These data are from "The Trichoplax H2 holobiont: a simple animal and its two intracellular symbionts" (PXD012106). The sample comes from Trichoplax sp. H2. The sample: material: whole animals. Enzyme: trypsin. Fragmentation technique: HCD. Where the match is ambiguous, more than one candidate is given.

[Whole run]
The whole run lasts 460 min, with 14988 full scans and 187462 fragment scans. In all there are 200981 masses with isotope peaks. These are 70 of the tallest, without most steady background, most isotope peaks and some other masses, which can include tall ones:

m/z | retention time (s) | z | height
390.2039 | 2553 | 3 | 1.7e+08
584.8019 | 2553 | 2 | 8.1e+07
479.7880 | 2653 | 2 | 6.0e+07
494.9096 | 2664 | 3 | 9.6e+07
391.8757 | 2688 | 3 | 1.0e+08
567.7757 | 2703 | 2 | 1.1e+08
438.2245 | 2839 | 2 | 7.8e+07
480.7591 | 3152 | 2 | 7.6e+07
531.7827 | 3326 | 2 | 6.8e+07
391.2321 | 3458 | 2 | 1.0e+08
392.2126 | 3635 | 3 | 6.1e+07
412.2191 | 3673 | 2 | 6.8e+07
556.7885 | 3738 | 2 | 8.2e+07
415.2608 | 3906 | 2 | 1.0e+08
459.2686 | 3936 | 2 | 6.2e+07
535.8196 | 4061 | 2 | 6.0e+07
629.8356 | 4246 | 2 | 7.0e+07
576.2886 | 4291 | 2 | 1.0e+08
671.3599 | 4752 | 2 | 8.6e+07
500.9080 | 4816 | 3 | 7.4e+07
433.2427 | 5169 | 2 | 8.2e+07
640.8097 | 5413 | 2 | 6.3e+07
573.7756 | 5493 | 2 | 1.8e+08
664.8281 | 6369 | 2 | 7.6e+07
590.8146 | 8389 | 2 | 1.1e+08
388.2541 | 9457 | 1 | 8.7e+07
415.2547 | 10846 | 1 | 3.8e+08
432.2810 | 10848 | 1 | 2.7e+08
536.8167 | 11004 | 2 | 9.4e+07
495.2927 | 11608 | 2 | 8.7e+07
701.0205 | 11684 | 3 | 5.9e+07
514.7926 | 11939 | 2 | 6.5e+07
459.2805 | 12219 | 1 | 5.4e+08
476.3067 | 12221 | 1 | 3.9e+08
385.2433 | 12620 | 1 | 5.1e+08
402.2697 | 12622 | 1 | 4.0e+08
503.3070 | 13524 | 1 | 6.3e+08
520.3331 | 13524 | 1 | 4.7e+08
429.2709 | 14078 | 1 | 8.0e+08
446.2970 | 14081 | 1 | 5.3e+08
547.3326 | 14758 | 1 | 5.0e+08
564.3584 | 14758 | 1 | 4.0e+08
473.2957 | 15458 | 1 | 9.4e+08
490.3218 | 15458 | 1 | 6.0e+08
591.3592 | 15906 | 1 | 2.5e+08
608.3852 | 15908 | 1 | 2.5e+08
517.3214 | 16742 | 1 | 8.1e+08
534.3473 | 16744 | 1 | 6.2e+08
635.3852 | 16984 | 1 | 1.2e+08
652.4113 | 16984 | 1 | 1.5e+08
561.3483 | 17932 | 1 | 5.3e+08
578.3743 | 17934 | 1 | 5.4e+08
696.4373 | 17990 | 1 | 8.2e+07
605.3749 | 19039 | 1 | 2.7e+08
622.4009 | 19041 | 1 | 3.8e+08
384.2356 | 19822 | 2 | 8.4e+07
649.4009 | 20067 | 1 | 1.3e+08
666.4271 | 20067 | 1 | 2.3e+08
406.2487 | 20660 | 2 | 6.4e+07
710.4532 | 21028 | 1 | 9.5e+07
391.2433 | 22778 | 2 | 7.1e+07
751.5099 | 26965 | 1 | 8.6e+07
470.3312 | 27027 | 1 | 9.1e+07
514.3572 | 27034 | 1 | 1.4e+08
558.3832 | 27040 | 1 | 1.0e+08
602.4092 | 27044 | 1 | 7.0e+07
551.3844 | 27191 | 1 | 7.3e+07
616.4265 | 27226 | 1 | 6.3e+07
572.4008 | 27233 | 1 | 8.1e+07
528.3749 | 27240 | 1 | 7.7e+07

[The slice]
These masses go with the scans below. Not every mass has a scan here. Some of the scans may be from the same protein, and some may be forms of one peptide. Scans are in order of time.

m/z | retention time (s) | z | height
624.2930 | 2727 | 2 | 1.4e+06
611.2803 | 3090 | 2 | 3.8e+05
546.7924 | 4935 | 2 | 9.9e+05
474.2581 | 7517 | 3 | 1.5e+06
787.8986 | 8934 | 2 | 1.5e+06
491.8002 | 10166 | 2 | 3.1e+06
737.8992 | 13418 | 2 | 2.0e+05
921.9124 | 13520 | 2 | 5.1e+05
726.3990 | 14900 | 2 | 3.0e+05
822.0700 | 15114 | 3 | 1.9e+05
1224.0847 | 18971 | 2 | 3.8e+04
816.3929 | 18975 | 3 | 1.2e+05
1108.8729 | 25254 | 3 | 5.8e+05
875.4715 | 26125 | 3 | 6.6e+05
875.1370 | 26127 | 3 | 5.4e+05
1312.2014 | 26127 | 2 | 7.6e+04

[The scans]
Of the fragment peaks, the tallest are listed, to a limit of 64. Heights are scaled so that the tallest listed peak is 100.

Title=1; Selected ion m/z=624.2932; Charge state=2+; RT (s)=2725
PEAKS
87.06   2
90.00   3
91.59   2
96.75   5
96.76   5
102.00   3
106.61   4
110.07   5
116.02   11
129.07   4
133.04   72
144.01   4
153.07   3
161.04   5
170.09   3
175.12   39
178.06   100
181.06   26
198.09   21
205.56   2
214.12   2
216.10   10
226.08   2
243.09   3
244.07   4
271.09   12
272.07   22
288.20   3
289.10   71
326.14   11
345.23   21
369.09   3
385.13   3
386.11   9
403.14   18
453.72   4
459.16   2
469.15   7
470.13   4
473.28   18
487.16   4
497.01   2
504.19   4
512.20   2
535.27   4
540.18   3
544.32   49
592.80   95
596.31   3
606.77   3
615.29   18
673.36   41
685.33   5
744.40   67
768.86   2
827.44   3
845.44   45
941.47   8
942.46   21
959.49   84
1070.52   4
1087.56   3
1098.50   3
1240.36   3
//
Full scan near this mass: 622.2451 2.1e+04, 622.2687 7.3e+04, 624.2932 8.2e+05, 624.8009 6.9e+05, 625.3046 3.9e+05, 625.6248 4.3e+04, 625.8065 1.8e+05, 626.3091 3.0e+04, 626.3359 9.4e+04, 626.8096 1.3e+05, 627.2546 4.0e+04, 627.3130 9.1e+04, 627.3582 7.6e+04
Ions assigned: 959.49 is y9, 133.04 is a1, 289.10 is b2, 744.40 is y7, 544.32 is y5, 845.44 is y8, 673.36 is y6, 175.12 is y1, 272.07 is b2-NH3, 345.23 is y3, 942.46 is y9-NH3, 198.09 is internal-NT-H2O, 473.28 is y4, 615.29 is precursor-H2O²⁺, 403.14 is b3, 271.09 is b2-H2O, 216.10 is internal-NT, 386.11 is b3-NH3, 941.47 is y9-H2O, 1070.52 is y10-NH3, 504.19 is b4, 535.27 is y10-H2O²⁺, 487.16 is b4-NH3, 827.44 is y8-H2O, 288.20 is y2, 385.13 is b3-H2O, 1087.56 is y10, 87.06 is immonium N
Interpretation: C[Carbamidomethyl]QNTAEAQGIR
Match confidence: very high, 99%
Protein: Thioredoxin-like protein 1 (TRIADDRAFT_30625, B3S7S6, Trichoplax adhaerens)

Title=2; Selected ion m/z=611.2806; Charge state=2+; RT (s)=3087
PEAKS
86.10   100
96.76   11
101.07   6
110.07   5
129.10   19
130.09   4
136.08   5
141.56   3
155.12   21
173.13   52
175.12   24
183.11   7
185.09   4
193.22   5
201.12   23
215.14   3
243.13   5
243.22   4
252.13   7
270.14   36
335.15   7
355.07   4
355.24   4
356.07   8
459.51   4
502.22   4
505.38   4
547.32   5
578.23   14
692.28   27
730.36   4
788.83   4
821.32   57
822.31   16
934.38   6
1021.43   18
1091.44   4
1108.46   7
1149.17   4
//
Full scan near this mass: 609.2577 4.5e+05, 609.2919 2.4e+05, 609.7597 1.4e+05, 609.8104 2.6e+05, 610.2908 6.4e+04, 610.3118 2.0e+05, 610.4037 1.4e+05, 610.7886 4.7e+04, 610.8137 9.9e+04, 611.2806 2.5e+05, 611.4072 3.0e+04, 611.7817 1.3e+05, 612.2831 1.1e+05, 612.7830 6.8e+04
Ions assigned: 86.10 is immonium L/I, 821.32 is y6, 173.13 is a2, 270.14 is b3-H2O, 692.28 is y5, 175.12 is y1, 201.12 is b2, 1021.43 is y8, 578.23 is y4, 1108.46 is y9, 335.15 is y2, 183.11 is b2-H2O, 243.13 is internal-IE, 502.22 is y8-H2O²⁺, 1091.44 is y9-NH3
Interpretation: LSSIENNEC[Carbamidomethyl]R
Match confidence: very high, 99%
Protein: Repressor of RNA polymerase III transcription MAF1 (TRIADDRAFT_37075, B3RJE2, Trichoplax adhaerens)

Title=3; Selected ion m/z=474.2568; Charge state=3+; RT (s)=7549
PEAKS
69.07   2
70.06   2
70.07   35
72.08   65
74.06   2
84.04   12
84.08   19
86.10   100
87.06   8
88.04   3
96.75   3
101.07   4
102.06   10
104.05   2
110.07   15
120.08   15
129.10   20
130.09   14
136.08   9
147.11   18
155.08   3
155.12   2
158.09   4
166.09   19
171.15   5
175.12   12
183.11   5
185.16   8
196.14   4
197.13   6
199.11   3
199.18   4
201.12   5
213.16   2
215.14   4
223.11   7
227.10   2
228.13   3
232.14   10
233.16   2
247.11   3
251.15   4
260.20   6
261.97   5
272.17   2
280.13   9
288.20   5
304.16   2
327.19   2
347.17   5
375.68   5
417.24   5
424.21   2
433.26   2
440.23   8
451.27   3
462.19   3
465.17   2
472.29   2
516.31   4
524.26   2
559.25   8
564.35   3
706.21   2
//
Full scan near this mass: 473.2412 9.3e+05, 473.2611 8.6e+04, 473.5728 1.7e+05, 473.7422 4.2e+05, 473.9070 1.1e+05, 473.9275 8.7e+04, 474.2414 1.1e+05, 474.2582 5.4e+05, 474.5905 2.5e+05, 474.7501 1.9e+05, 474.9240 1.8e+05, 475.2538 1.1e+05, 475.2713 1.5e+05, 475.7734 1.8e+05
Ions assigned: 86.10 is immonium L/I, 70.07 is immonium P, 110.07 is immonium H, 175.12 is y1, 232.14 is y2, 280.13 is y5²⁺, 87.06 is immonium N, 559.25 is y5, 347.17 is y3, 251.15 is b2, 158.09 is y1-NH3, 462.19 is y4, 88.04 is immonium D, 564.35 is b5, 451.27 is b4, 433.26 is b4-H2O
Interpretation: IHSIILNAPDDGR
Match confidence: very high, 99%
Protein: Thioredoxin-like protein 1 (TRIADDRAFT_30625, B3S7S6, Trichoplax adhaerens)

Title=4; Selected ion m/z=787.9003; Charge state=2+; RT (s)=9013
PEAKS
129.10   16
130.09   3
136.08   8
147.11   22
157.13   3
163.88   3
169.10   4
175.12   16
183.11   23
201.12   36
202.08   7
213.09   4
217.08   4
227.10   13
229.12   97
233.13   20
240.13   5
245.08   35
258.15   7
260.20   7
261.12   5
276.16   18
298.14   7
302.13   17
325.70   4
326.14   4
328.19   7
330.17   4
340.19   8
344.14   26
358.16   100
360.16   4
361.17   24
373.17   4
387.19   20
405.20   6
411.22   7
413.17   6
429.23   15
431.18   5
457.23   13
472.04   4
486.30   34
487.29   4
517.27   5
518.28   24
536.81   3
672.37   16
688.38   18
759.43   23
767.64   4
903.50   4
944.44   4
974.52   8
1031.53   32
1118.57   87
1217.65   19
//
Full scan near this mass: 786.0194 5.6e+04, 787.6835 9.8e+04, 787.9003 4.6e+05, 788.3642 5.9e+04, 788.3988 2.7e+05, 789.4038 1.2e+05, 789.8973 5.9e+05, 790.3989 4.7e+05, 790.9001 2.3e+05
Ions assigned: 358.16 is b3, 229.12 is b2, 1118.57 is y11, 201.12 is a2, 245.08 is internal-DE, 1031.53 is y10, 344.14 is internal-DEV, 518.28 is y4, 759.43 is y7, 147.11 is y1, 387.19 is y3-H2O, 1217.65 is y12, 688.38 is y6, 276.16 is y2, 129.10 is y1-H2O, 429.23 is a4, 457.23 is b4, 974.52 is y9, 258.15 is y2-H2O, 405.20 is y3, 431.18 is internal-DEVS, 330.17 is a3, 373.17 is internal-EVSG, 217.08 is internal-DE-CO, 944.44 is b10, 130.09 is y1-NH3
Interpretation: IDEVSGSQAGLLEEK
Match confidence: very high, 99%
Protein: Thioredoxin-like protein 1 (TRIADDRAFT_30625, B3S7S6, Trichoplax adhaerens)

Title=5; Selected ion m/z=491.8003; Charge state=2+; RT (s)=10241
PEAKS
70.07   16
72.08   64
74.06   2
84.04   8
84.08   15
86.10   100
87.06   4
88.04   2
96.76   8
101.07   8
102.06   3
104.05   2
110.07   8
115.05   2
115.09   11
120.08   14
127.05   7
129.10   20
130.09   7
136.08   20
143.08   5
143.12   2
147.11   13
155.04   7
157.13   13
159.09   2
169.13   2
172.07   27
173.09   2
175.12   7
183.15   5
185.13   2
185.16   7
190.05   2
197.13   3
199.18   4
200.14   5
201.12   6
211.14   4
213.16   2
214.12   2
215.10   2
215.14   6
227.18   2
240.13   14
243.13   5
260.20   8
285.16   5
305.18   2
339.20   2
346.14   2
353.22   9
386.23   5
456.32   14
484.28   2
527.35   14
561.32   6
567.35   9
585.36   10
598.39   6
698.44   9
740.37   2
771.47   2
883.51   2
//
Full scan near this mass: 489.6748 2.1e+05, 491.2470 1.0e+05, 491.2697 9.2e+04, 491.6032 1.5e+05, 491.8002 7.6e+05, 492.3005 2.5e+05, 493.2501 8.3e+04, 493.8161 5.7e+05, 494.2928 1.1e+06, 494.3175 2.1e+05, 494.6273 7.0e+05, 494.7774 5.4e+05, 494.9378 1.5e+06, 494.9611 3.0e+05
Ions assigned: 86.10 is immonium L/I, 72.08 is immonium V, 172.07 is b2, 129.10 is y1-H2O, 70.07 is immonium P, 84.08 is immonium K-NH3, 456.32 is y4, 147.11 is y1, 585.36 is y5, 698.44 is y6, 567.35 is y5-H2O, 260.20 is y2, 84.04 is immonium E-H2O, 130.09 is y1-NH3, 155.04 is b2-NH3, 185.16 is internal-VI-CO, 215.14 is internal-LE-CO, 243.13 is internal-LE, 285.16 is b3, 199.18 is internal-LL-CO, 87.06 is immonium N, 102.06 is immonium E, 197.13 is internal-PV, 213.16 is internal-VI, 169.13 is internal-PV-CO, 227.18 is internal-LL
Interpretation: GNLLEPVIK
Match confidence: very high, 99%
Protein: Uncharacterized protein (TRIADDRAFT_50359, B3S0M1, Trichoplax adhaerens)

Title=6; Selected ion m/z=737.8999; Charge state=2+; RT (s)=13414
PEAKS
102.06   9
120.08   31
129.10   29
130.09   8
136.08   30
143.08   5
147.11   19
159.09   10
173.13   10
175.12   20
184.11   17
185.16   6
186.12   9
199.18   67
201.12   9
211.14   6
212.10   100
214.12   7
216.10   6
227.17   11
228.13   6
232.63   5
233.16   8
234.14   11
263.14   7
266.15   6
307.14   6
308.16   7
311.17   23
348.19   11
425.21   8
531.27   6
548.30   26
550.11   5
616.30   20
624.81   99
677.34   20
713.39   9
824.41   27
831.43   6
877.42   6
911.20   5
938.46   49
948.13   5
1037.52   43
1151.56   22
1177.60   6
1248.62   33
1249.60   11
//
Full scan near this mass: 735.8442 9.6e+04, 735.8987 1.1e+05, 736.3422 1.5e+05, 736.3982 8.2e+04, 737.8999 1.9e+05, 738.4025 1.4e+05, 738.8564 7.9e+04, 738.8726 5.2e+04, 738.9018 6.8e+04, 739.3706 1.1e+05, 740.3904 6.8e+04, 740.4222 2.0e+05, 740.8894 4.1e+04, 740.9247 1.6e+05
Ions assigned: 212.10 is internal-PN, 624.81 is y11²⁺, 199.18 is a2, 938.46 is y8, 1037.52 is y9, 1248.62 is y11, 120.08 is immonium F, 129.10 is y1-H2O, 824.41 is y7, 548.30 is y5, 311.17 is internal-PNV, 1151.56 is y10, 616.30 is y11-NH3²⁺, 677.34 is y6, 147.11 is y1, 184.11 is internal-PN-CO, 348.19 is y3, 234.14 is y2, 227.17 is b2, 173.13 is internal-SL-CO, 201.12 is internal-SL, 186.12 is internal-NV-CO, 102.06 is immonium E, 425.21 is internal-PNVN, 130.09 is y1-NH3, 214.12 is internal-NV, 228.13 is internal-LN, 211.14 is internal-LP
Interpretation: LLPNVNFESLNSK
Match confidence: very high, 99%
Protein: Repressor of RNA polymerase III transcription MAF1 (TRIADDRAFT_37075, B3RJE2, Trichoplax adhaerens)

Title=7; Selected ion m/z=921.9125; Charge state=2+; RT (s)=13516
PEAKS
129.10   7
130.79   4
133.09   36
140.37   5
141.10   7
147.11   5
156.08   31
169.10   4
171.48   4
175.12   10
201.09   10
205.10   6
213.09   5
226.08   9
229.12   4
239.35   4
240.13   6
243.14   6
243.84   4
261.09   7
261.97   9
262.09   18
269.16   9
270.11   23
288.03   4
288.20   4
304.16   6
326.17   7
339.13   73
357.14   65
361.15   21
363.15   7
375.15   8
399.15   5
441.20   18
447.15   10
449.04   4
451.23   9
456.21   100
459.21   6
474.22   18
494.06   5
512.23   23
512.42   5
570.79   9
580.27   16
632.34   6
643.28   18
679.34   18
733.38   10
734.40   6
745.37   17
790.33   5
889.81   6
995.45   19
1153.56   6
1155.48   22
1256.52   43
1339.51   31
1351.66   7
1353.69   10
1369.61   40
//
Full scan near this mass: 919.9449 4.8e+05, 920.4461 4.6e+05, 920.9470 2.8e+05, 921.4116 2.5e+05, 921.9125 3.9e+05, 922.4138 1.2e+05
Ions assigned: 456.21 is b5-H2O, 357.14 is b4-H2O, 1256.52 is y10, 1369.61 is y11, 270.11 is b3-H2O, 1155.48 is y9, 995.45 is y8, 262.09 is internal-TC[Carbamidomethyl], 474.22 is b5, 679.34 is y5, 580.27 is y4, 175.12 is y1, 201.09 is b2, 451.23 is y3, 375.15 is b4, 304.16 is y2, 229.12 is internal-VE
Interpretation: [Acetyl]-ASSSVITC[Carbamidomethyl]NSDVEFER
Match confidence: very high, 99%
Protein: Thioredoxin-like protein 1 (TRIADDRAFT_30625, B3S7S6, Trichoplax adhaerens)

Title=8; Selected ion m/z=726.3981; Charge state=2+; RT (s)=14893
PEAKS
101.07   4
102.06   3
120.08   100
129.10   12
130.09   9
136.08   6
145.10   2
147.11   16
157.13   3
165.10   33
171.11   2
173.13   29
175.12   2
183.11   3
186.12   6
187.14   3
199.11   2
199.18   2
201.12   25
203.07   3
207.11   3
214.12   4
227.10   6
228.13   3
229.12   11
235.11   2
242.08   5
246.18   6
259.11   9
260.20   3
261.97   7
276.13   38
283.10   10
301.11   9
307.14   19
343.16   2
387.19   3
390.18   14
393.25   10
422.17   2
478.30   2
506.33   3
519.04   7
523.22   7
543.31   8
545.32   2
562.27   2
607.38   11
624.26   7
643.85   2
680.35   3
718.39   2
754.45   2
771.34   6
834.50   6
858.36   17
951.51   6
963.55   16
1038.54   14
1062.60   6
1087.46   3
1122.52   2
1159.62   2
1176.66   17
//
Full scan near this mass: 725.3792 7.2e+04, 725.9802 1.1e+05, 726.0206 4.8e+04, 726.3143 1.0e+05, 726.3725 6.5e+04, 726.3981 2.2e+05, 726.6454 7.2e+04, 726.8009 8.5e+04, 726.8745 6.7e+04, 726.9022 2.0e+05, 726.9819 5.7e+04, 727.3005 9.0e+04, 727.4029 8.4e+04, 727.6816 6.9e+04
Ions assigned: 120.08 is immonium F, 276.13 is b2, 201.12 is internal-VE-CO, 1176.66 is y10, 147.11 is y1, 963.55 is y8, 390.18 is b3, 129.10 is y1-H2O, 229.12 is internal-VE, 607.38 is y5, 393.25 is y3, 130.09 is y1-NH3, 259.11 is b2-NH3, 834.50 is y7, 246.18 is y2, 186.12 is internal-NV-CO, 101.07 is immonium Q, 214.12 is internal-NV, 506.33 is y4, 228.13 is internal-NI, 102.06 is immonium E, 1159.62 is y10-NH3, 343.16 is internal-NVE, 643.85 is y11-H2O²⁺
Interpretation: FQNVENITLFVK
Match confidence: very high, 99%
Protein: Thioredoxin-like protein 1 (TRIADDRAFT_30625, B3S7S6, Trichoplax adhaerens)

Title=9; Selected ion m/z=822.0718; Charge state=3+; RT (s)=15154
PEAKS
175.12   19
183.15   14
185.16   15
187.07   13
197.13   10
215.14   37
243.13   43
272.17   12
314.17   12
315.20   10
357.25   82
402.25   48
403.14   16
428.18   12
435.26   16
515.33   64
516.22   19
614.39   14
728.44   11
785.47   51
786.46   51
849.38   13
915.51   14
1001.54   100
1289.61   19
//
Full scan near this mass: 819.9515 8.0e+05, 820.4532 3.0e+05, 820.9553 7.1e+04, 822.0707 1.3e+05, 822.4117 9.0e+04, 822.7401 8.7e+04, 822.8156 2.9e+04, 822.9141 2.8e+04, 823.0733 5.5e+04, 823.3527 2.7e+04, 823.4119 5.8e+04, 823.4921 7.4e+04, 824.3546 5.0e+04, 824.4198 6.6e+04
Ions assigned: 1001.54 is y9, 515.33 is y4, 785.47 is y7, 402.25 is y3, 243.13 is internal-EL, 215.14 is internal-LT, 175.12 is y1, 403.14 is internal-TGED, 614.39 is y5, 849.38 is b7, 187.07 is internal-GE, 428.18 is b4-NH3, 728.44 is y6, 197.13 is internal-LT-H2O
Interpretation: QSTQQFELTGEDVSEGNVINLR
Match confidence: high, 90%
Protein: Thioredoxin-like protein 1 (TRIADDRAFT_30625, B3S7S6, Trichoplax adhaerens)

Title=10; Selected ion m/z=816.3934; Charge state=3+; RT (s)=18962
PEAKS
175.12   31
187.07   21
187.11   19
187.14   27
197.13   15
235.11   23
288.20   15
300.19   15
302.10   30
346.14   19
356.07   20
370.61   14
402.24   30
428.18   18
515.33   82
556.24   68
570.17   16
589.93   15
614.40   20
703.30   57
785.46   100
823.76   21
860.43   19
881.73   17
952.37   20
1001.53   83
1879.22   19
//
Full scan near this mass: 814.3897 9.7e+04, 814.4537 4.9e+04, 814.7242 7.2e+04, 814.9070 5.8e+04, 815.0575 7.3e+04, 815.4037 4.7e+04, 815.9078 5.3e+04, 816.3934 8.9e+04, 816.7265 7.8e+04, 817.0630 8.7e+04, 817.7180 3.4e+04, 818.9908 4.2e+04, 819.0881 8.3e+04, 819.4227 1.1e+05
Against scan 9, this peptide measures about 17.04 Da lighter. Recurring here: scan 9's y1, y3, y4, y5, y7 and y9.
Ions assigned: 785.46 is y7, 1001.53 is y9, 515.33 is y4, 556.24 is b5, 703.30 is b6, 175.12 is y1, 402.24 is y3, 302.10 is internal-GED, 187.07 is internal-GE, 614.40 is y5, 187.11 is internal-VS, 428.18 is b4, 288.20 is y2
Interpretation: [Gln->pyro-Glu]-QSTQQFELTGEDVSEGNVINLR
Match confidence: high, 90%
Protein: Thioredoxin-like protein 1 (TRIADDRAFT_30625, B3S7S6, Trichoplax adhaerens)

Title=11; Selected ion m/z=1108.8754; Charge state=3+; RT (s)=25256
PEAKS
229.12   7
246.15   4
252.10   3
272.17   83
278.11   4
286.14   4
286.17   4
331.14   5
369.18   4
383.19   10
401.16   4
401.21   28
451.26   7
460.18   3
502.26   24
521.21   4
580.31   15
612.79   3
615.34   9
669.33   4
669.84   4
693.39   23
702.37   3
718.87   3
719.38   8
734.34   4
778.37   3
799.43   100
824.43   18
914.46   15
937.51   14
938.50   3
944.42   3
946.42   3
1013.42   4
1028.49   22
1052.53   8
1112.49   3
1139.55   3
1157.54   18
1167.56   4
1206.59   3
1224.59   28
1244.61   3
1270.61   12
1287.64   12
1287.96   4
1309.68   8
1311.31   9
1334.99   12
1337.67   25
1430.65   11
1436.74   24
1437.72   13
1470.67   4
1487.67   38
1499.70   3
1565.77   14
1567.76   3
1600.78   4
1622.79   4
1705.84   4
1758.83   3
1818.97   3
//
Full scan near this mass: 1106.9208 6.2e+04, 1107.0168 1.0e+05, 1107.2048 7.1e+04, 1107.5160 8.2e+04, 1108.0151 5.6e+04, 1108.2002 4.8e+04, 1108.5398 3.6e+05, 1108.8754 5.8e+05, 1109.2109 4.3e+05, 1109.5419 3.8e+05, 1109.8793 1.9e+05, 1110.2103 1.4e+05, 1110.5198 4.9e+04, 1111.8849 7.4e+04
Ions assigned: 799.43 is y7, 272.17 is y2, 1487.67 is y13, 401.21 is y3, 1224.59 is b11, 1337.67 is b12, 1436.74 is b13, 502.26 is y4, 693.39 is b6, 1028.49 is y9, 824.43 is b7, 1157.54 is y10, 580.31 is b5, 914.46 is y8, 1565.77 is b14, 937.51 is b8, 1270.61 is y11, 1430.65 is y12, 615.34 is y5, 1052.53 is b9, 719.38 is b13²⁺ M+1, 1309.68 is a12, 229.12 is internal-LD, 451.26 is b4, 331.14 is internal-IGC[Carbamidomethyl], 1600.78 is y14, 286.14 is internal-DGL, 1622.79 is b15, 1705.84 is b16-H2O, 669.33 is b12²⁺, 401.16 is internal-LDDG, 1470.67 is y13-NH3, 1167.56 is b10, 460.18 is internal-GC[Carbamidomethyl]LE, 1758.83 is y16, 612.79 is b11²⁺, 702.37 is y6, 944.42 is y17²⁺, 718.87 is b13²⁺, 1206.59 is b11-H2O
Interpretation: HSLLEIMLDDGLVEGTIGC[Carbamidomethyl]LENDPSLTEPR with an M+1 precursor
Match confidence: very high, 99%
Protein: Uncharacterized protein (TRIADDRAFT_50359, B3S0M1, Trichoplax adhaerens)

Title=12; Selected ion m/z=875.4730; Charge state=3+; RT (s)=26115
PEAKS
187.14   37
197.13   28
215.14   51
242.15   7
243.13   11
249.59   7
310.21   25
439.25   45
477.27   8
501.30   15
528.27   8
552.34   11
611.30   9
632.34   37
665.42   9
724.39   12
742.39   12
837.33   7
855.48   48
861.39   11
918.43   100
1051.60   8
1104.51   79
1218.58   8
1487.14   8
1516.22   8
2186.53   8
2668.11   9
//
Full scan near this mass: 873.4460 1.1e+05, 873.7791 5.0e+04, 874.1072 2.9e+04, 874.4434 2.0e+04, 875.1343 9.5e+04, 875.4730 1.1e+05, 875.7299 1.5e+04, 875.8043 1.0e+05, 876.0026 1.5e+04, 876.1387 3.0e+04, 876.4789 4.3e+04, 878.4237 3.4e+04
Ions assigned: 918.43 is y8, 1104.51 is y9, 215.14 is b2, 855.48 is b8, 439.25 is internal-DLIP, 187.14 is a2, 632.34 is y5, 197.13 is b2-H2O, 310.21 is b3-H2O, 724.39 is b7-H2O, 742.39 is b7, 861.39 is y7, 243.13 is internal-IE, 552.34 is internal-PVIEL, 665.42 is internal-PVIELL, 611.30 is b6-H2O, 1051.60 is b10, 528.27 is y4-NH3, 242.15 is internal-QL
Interpretation: TLLDADLIPVIELLWGNN[Deamidated]SEQLR with an M+1 precursor
Match confidence: moderate, 70%
Next best: TLLDADLIPVIELLWGN[Deamidated]NSEQLR with an M+1 precursor - very low, 20%
Protein: Uncharacterized protein (TRIADDRAFT_50359, B3S0M1, Trichoplax adhaerens)

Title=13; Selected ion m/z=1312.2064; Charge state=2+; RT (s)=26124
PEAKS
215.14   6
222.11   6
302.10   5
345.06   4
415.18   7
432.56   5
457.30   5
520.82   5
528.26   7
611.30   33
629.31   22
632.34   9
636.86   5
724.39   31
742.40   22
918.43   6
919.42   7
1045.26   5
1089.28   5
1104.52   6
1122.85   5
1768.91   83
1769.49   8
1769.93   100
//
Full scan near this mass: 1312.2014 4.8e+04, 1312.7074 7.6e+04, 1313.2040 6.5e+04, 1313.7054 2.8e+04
Ions assigned: 1769.93 is y15 M+1, 1768.91 is y15, 611.30 is b6-H2O, 724.39 is b7-H2O, 742.40 is b7, 629.31 is b6, 632.34 is y5, 415.18 is internal-LDAD, 918.43 is y8, 215.14 is b2, 1104.52 is y9, 302.10 is internal-DAD
Interpretation: TLLDADLIPVIELLWGNN[Deamidated]SEQLR
Match confidence: low, 60%
Next best: TLLDADLIPVIELLWGN[Deamidated]NSEQLR - very low, 25%
These differ only in where the modification sits.
Protein: Uncharacterized protein (TRIADDRAFT_50359, B3S0M1, Trichoplax adhaerens)

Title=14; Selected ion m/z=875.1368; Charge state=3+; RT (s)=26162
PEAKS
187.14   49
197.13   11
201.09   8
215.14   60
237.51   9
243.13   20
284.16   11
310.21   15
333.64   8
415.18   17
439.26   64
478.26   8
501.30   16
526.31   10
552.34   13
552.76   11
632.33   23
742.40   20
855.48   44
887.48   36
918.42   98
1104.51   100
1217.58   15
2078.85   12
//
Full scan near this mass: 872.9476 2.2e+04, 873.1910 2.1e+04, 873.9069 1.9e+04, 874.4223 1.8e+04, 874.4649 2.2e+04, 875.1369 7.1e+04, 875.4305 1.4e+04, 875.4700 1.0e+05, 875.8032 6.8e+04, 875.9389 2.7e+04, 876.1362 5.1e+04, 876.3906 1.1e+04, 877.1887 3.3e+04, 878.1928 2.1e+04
Ions assigned: 1104.51 is y9, 918.42 is y8, 215.14 is b2, 187.14 is a2, 855.48 is b8, 632.33 is y5, 243.13 is internal-IE, 742.40 is b7, 415.18 is internal-LDAD, 1217.58 is y10, 310.21 is b3-H2O, 552.34 is internal-PVIEL, 197.13 is b2-H2O, 552.76 is y9²⁺
Interpretation: TLLDADLIPVIELLWGNN[Deamidated]SEQLR
Match confidence: low, 55%
Next best: TLLDADLIPVIELLWGN[Deamidated]NSEQLR - very low, 35%
These differ only in where the modification sits.
Protein: Uncharacterized protein (TRIADDRAFT_50359, B3S0M1, Trichoplax adhaerens)

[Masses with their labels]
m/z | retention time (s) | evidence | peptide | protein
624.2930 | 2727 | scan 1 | C[Carbamidomethyl]QNTAEAQGIR | Thioredoxin-like protein 1 (B3S7S6)
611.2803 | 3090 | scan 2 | LSSIENNEC[Carbamidomethyl]R | Repressor of RNA polymerase III transcription MAF1 (B3RJE2)
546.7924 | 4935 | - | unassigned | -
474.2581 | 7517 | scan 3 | IHSIILNAPDDGR | Thioredoxin-like protein 1 (B3S7S6)
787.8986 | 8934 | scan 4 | IDEVSGSQAGLLEEK | Thioredoxin-like protein 1 (B3S7S6)
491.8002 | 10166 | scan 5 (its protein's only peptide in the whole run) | GNLLEPVIK | Uncharacterized protein (B3S0M1) (rests on one peptide)
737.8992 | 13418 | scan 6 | LLPNVNFESLNSK | Repressor of RNA polymerase III transcription MAF1 (B3RJE2)
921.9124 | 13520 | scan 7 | [Acetyl]-ASSSVITC[Carbamidomethyl]NSDVEFER | Thioredoxin-like protein 1 (B3S7S6)
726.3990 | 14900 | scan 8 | FQNVENITLFVK | Thioredoxin-like protein 1 (B3S7S6)
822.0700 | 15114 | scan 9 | QSTQQFELTGEDVSEGNVINLR | Thioredoxin-like protein 1 (B3S7S6)
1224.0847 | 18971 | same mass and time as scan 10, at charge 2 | [Gln->pyro-Glu]-QSTQQFELTGEDVSEGNVINLR | Thioredoxin-like protein 1 (B3S7S6)
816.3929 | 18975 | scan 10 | [Gln->pyro-Glu]-QSTQQFELTGEDVSEGNVINLR | Thioredoxin-like protein 1 (B3S7S6)
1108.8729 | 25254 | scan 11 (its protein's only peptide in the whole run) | HSLLEIMLDDGLVEGTIGC[Carbamidomethyl]LENDPSLTEPR with an M+1 precursor | Uncharacterized protein (B3S0M1) (rests on one peptide)
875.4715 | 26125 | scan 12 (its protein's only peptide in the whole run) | TLLDADLIPVIELLWGNN[Deamidated]SEQLR with an M+1 precursor (uncertain) | Uncharacterized protein (B3S0M1) (rests on one peptide)
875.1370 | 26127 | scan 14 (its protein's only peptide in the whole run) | TLLDADLIPVIELLWGNN[Deamidated]SEQLR (site uncertain) | Uncharacterized protein (B3S0M1) (rests on one peptide)
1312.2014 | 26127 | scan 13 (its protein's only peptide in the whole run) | TLLDADLIPVIELLWGNN[Deamidated]SEQLR (site uncertain) | Uncharacterized protein (B3S0M1) (rests on one peptide)

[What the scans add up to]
- Scans 1, 3, 4, 7, 8, 9 and 10: 6 peptides of Thioredoxin-like protein 1 (TRIADDRAFT_30625, B3S7S6, Trichoplax adhaerens). These scans cover residues 2-17, 67-77, 91-105, 180-192, 216-237 and 241-252 of its 292 residues.
- Scans 2 and 6: 2 peptides of Repressor of RNA polymerase III transcription MAF1 (TRIADDRAFT_37075, B3RJE2, Trichoplax adhaerens). These scans cover residues 3-25 of its 239 residues.
- Scans 5, 11, 12, 13 and 14: 3 peptides of Uncharacterized protein (TRIADDRAFT_50359, B3S0M1, Trichoplax adhaerens). These scans cover residues 208-237, 359-381 and 564-572 of its 734 residues.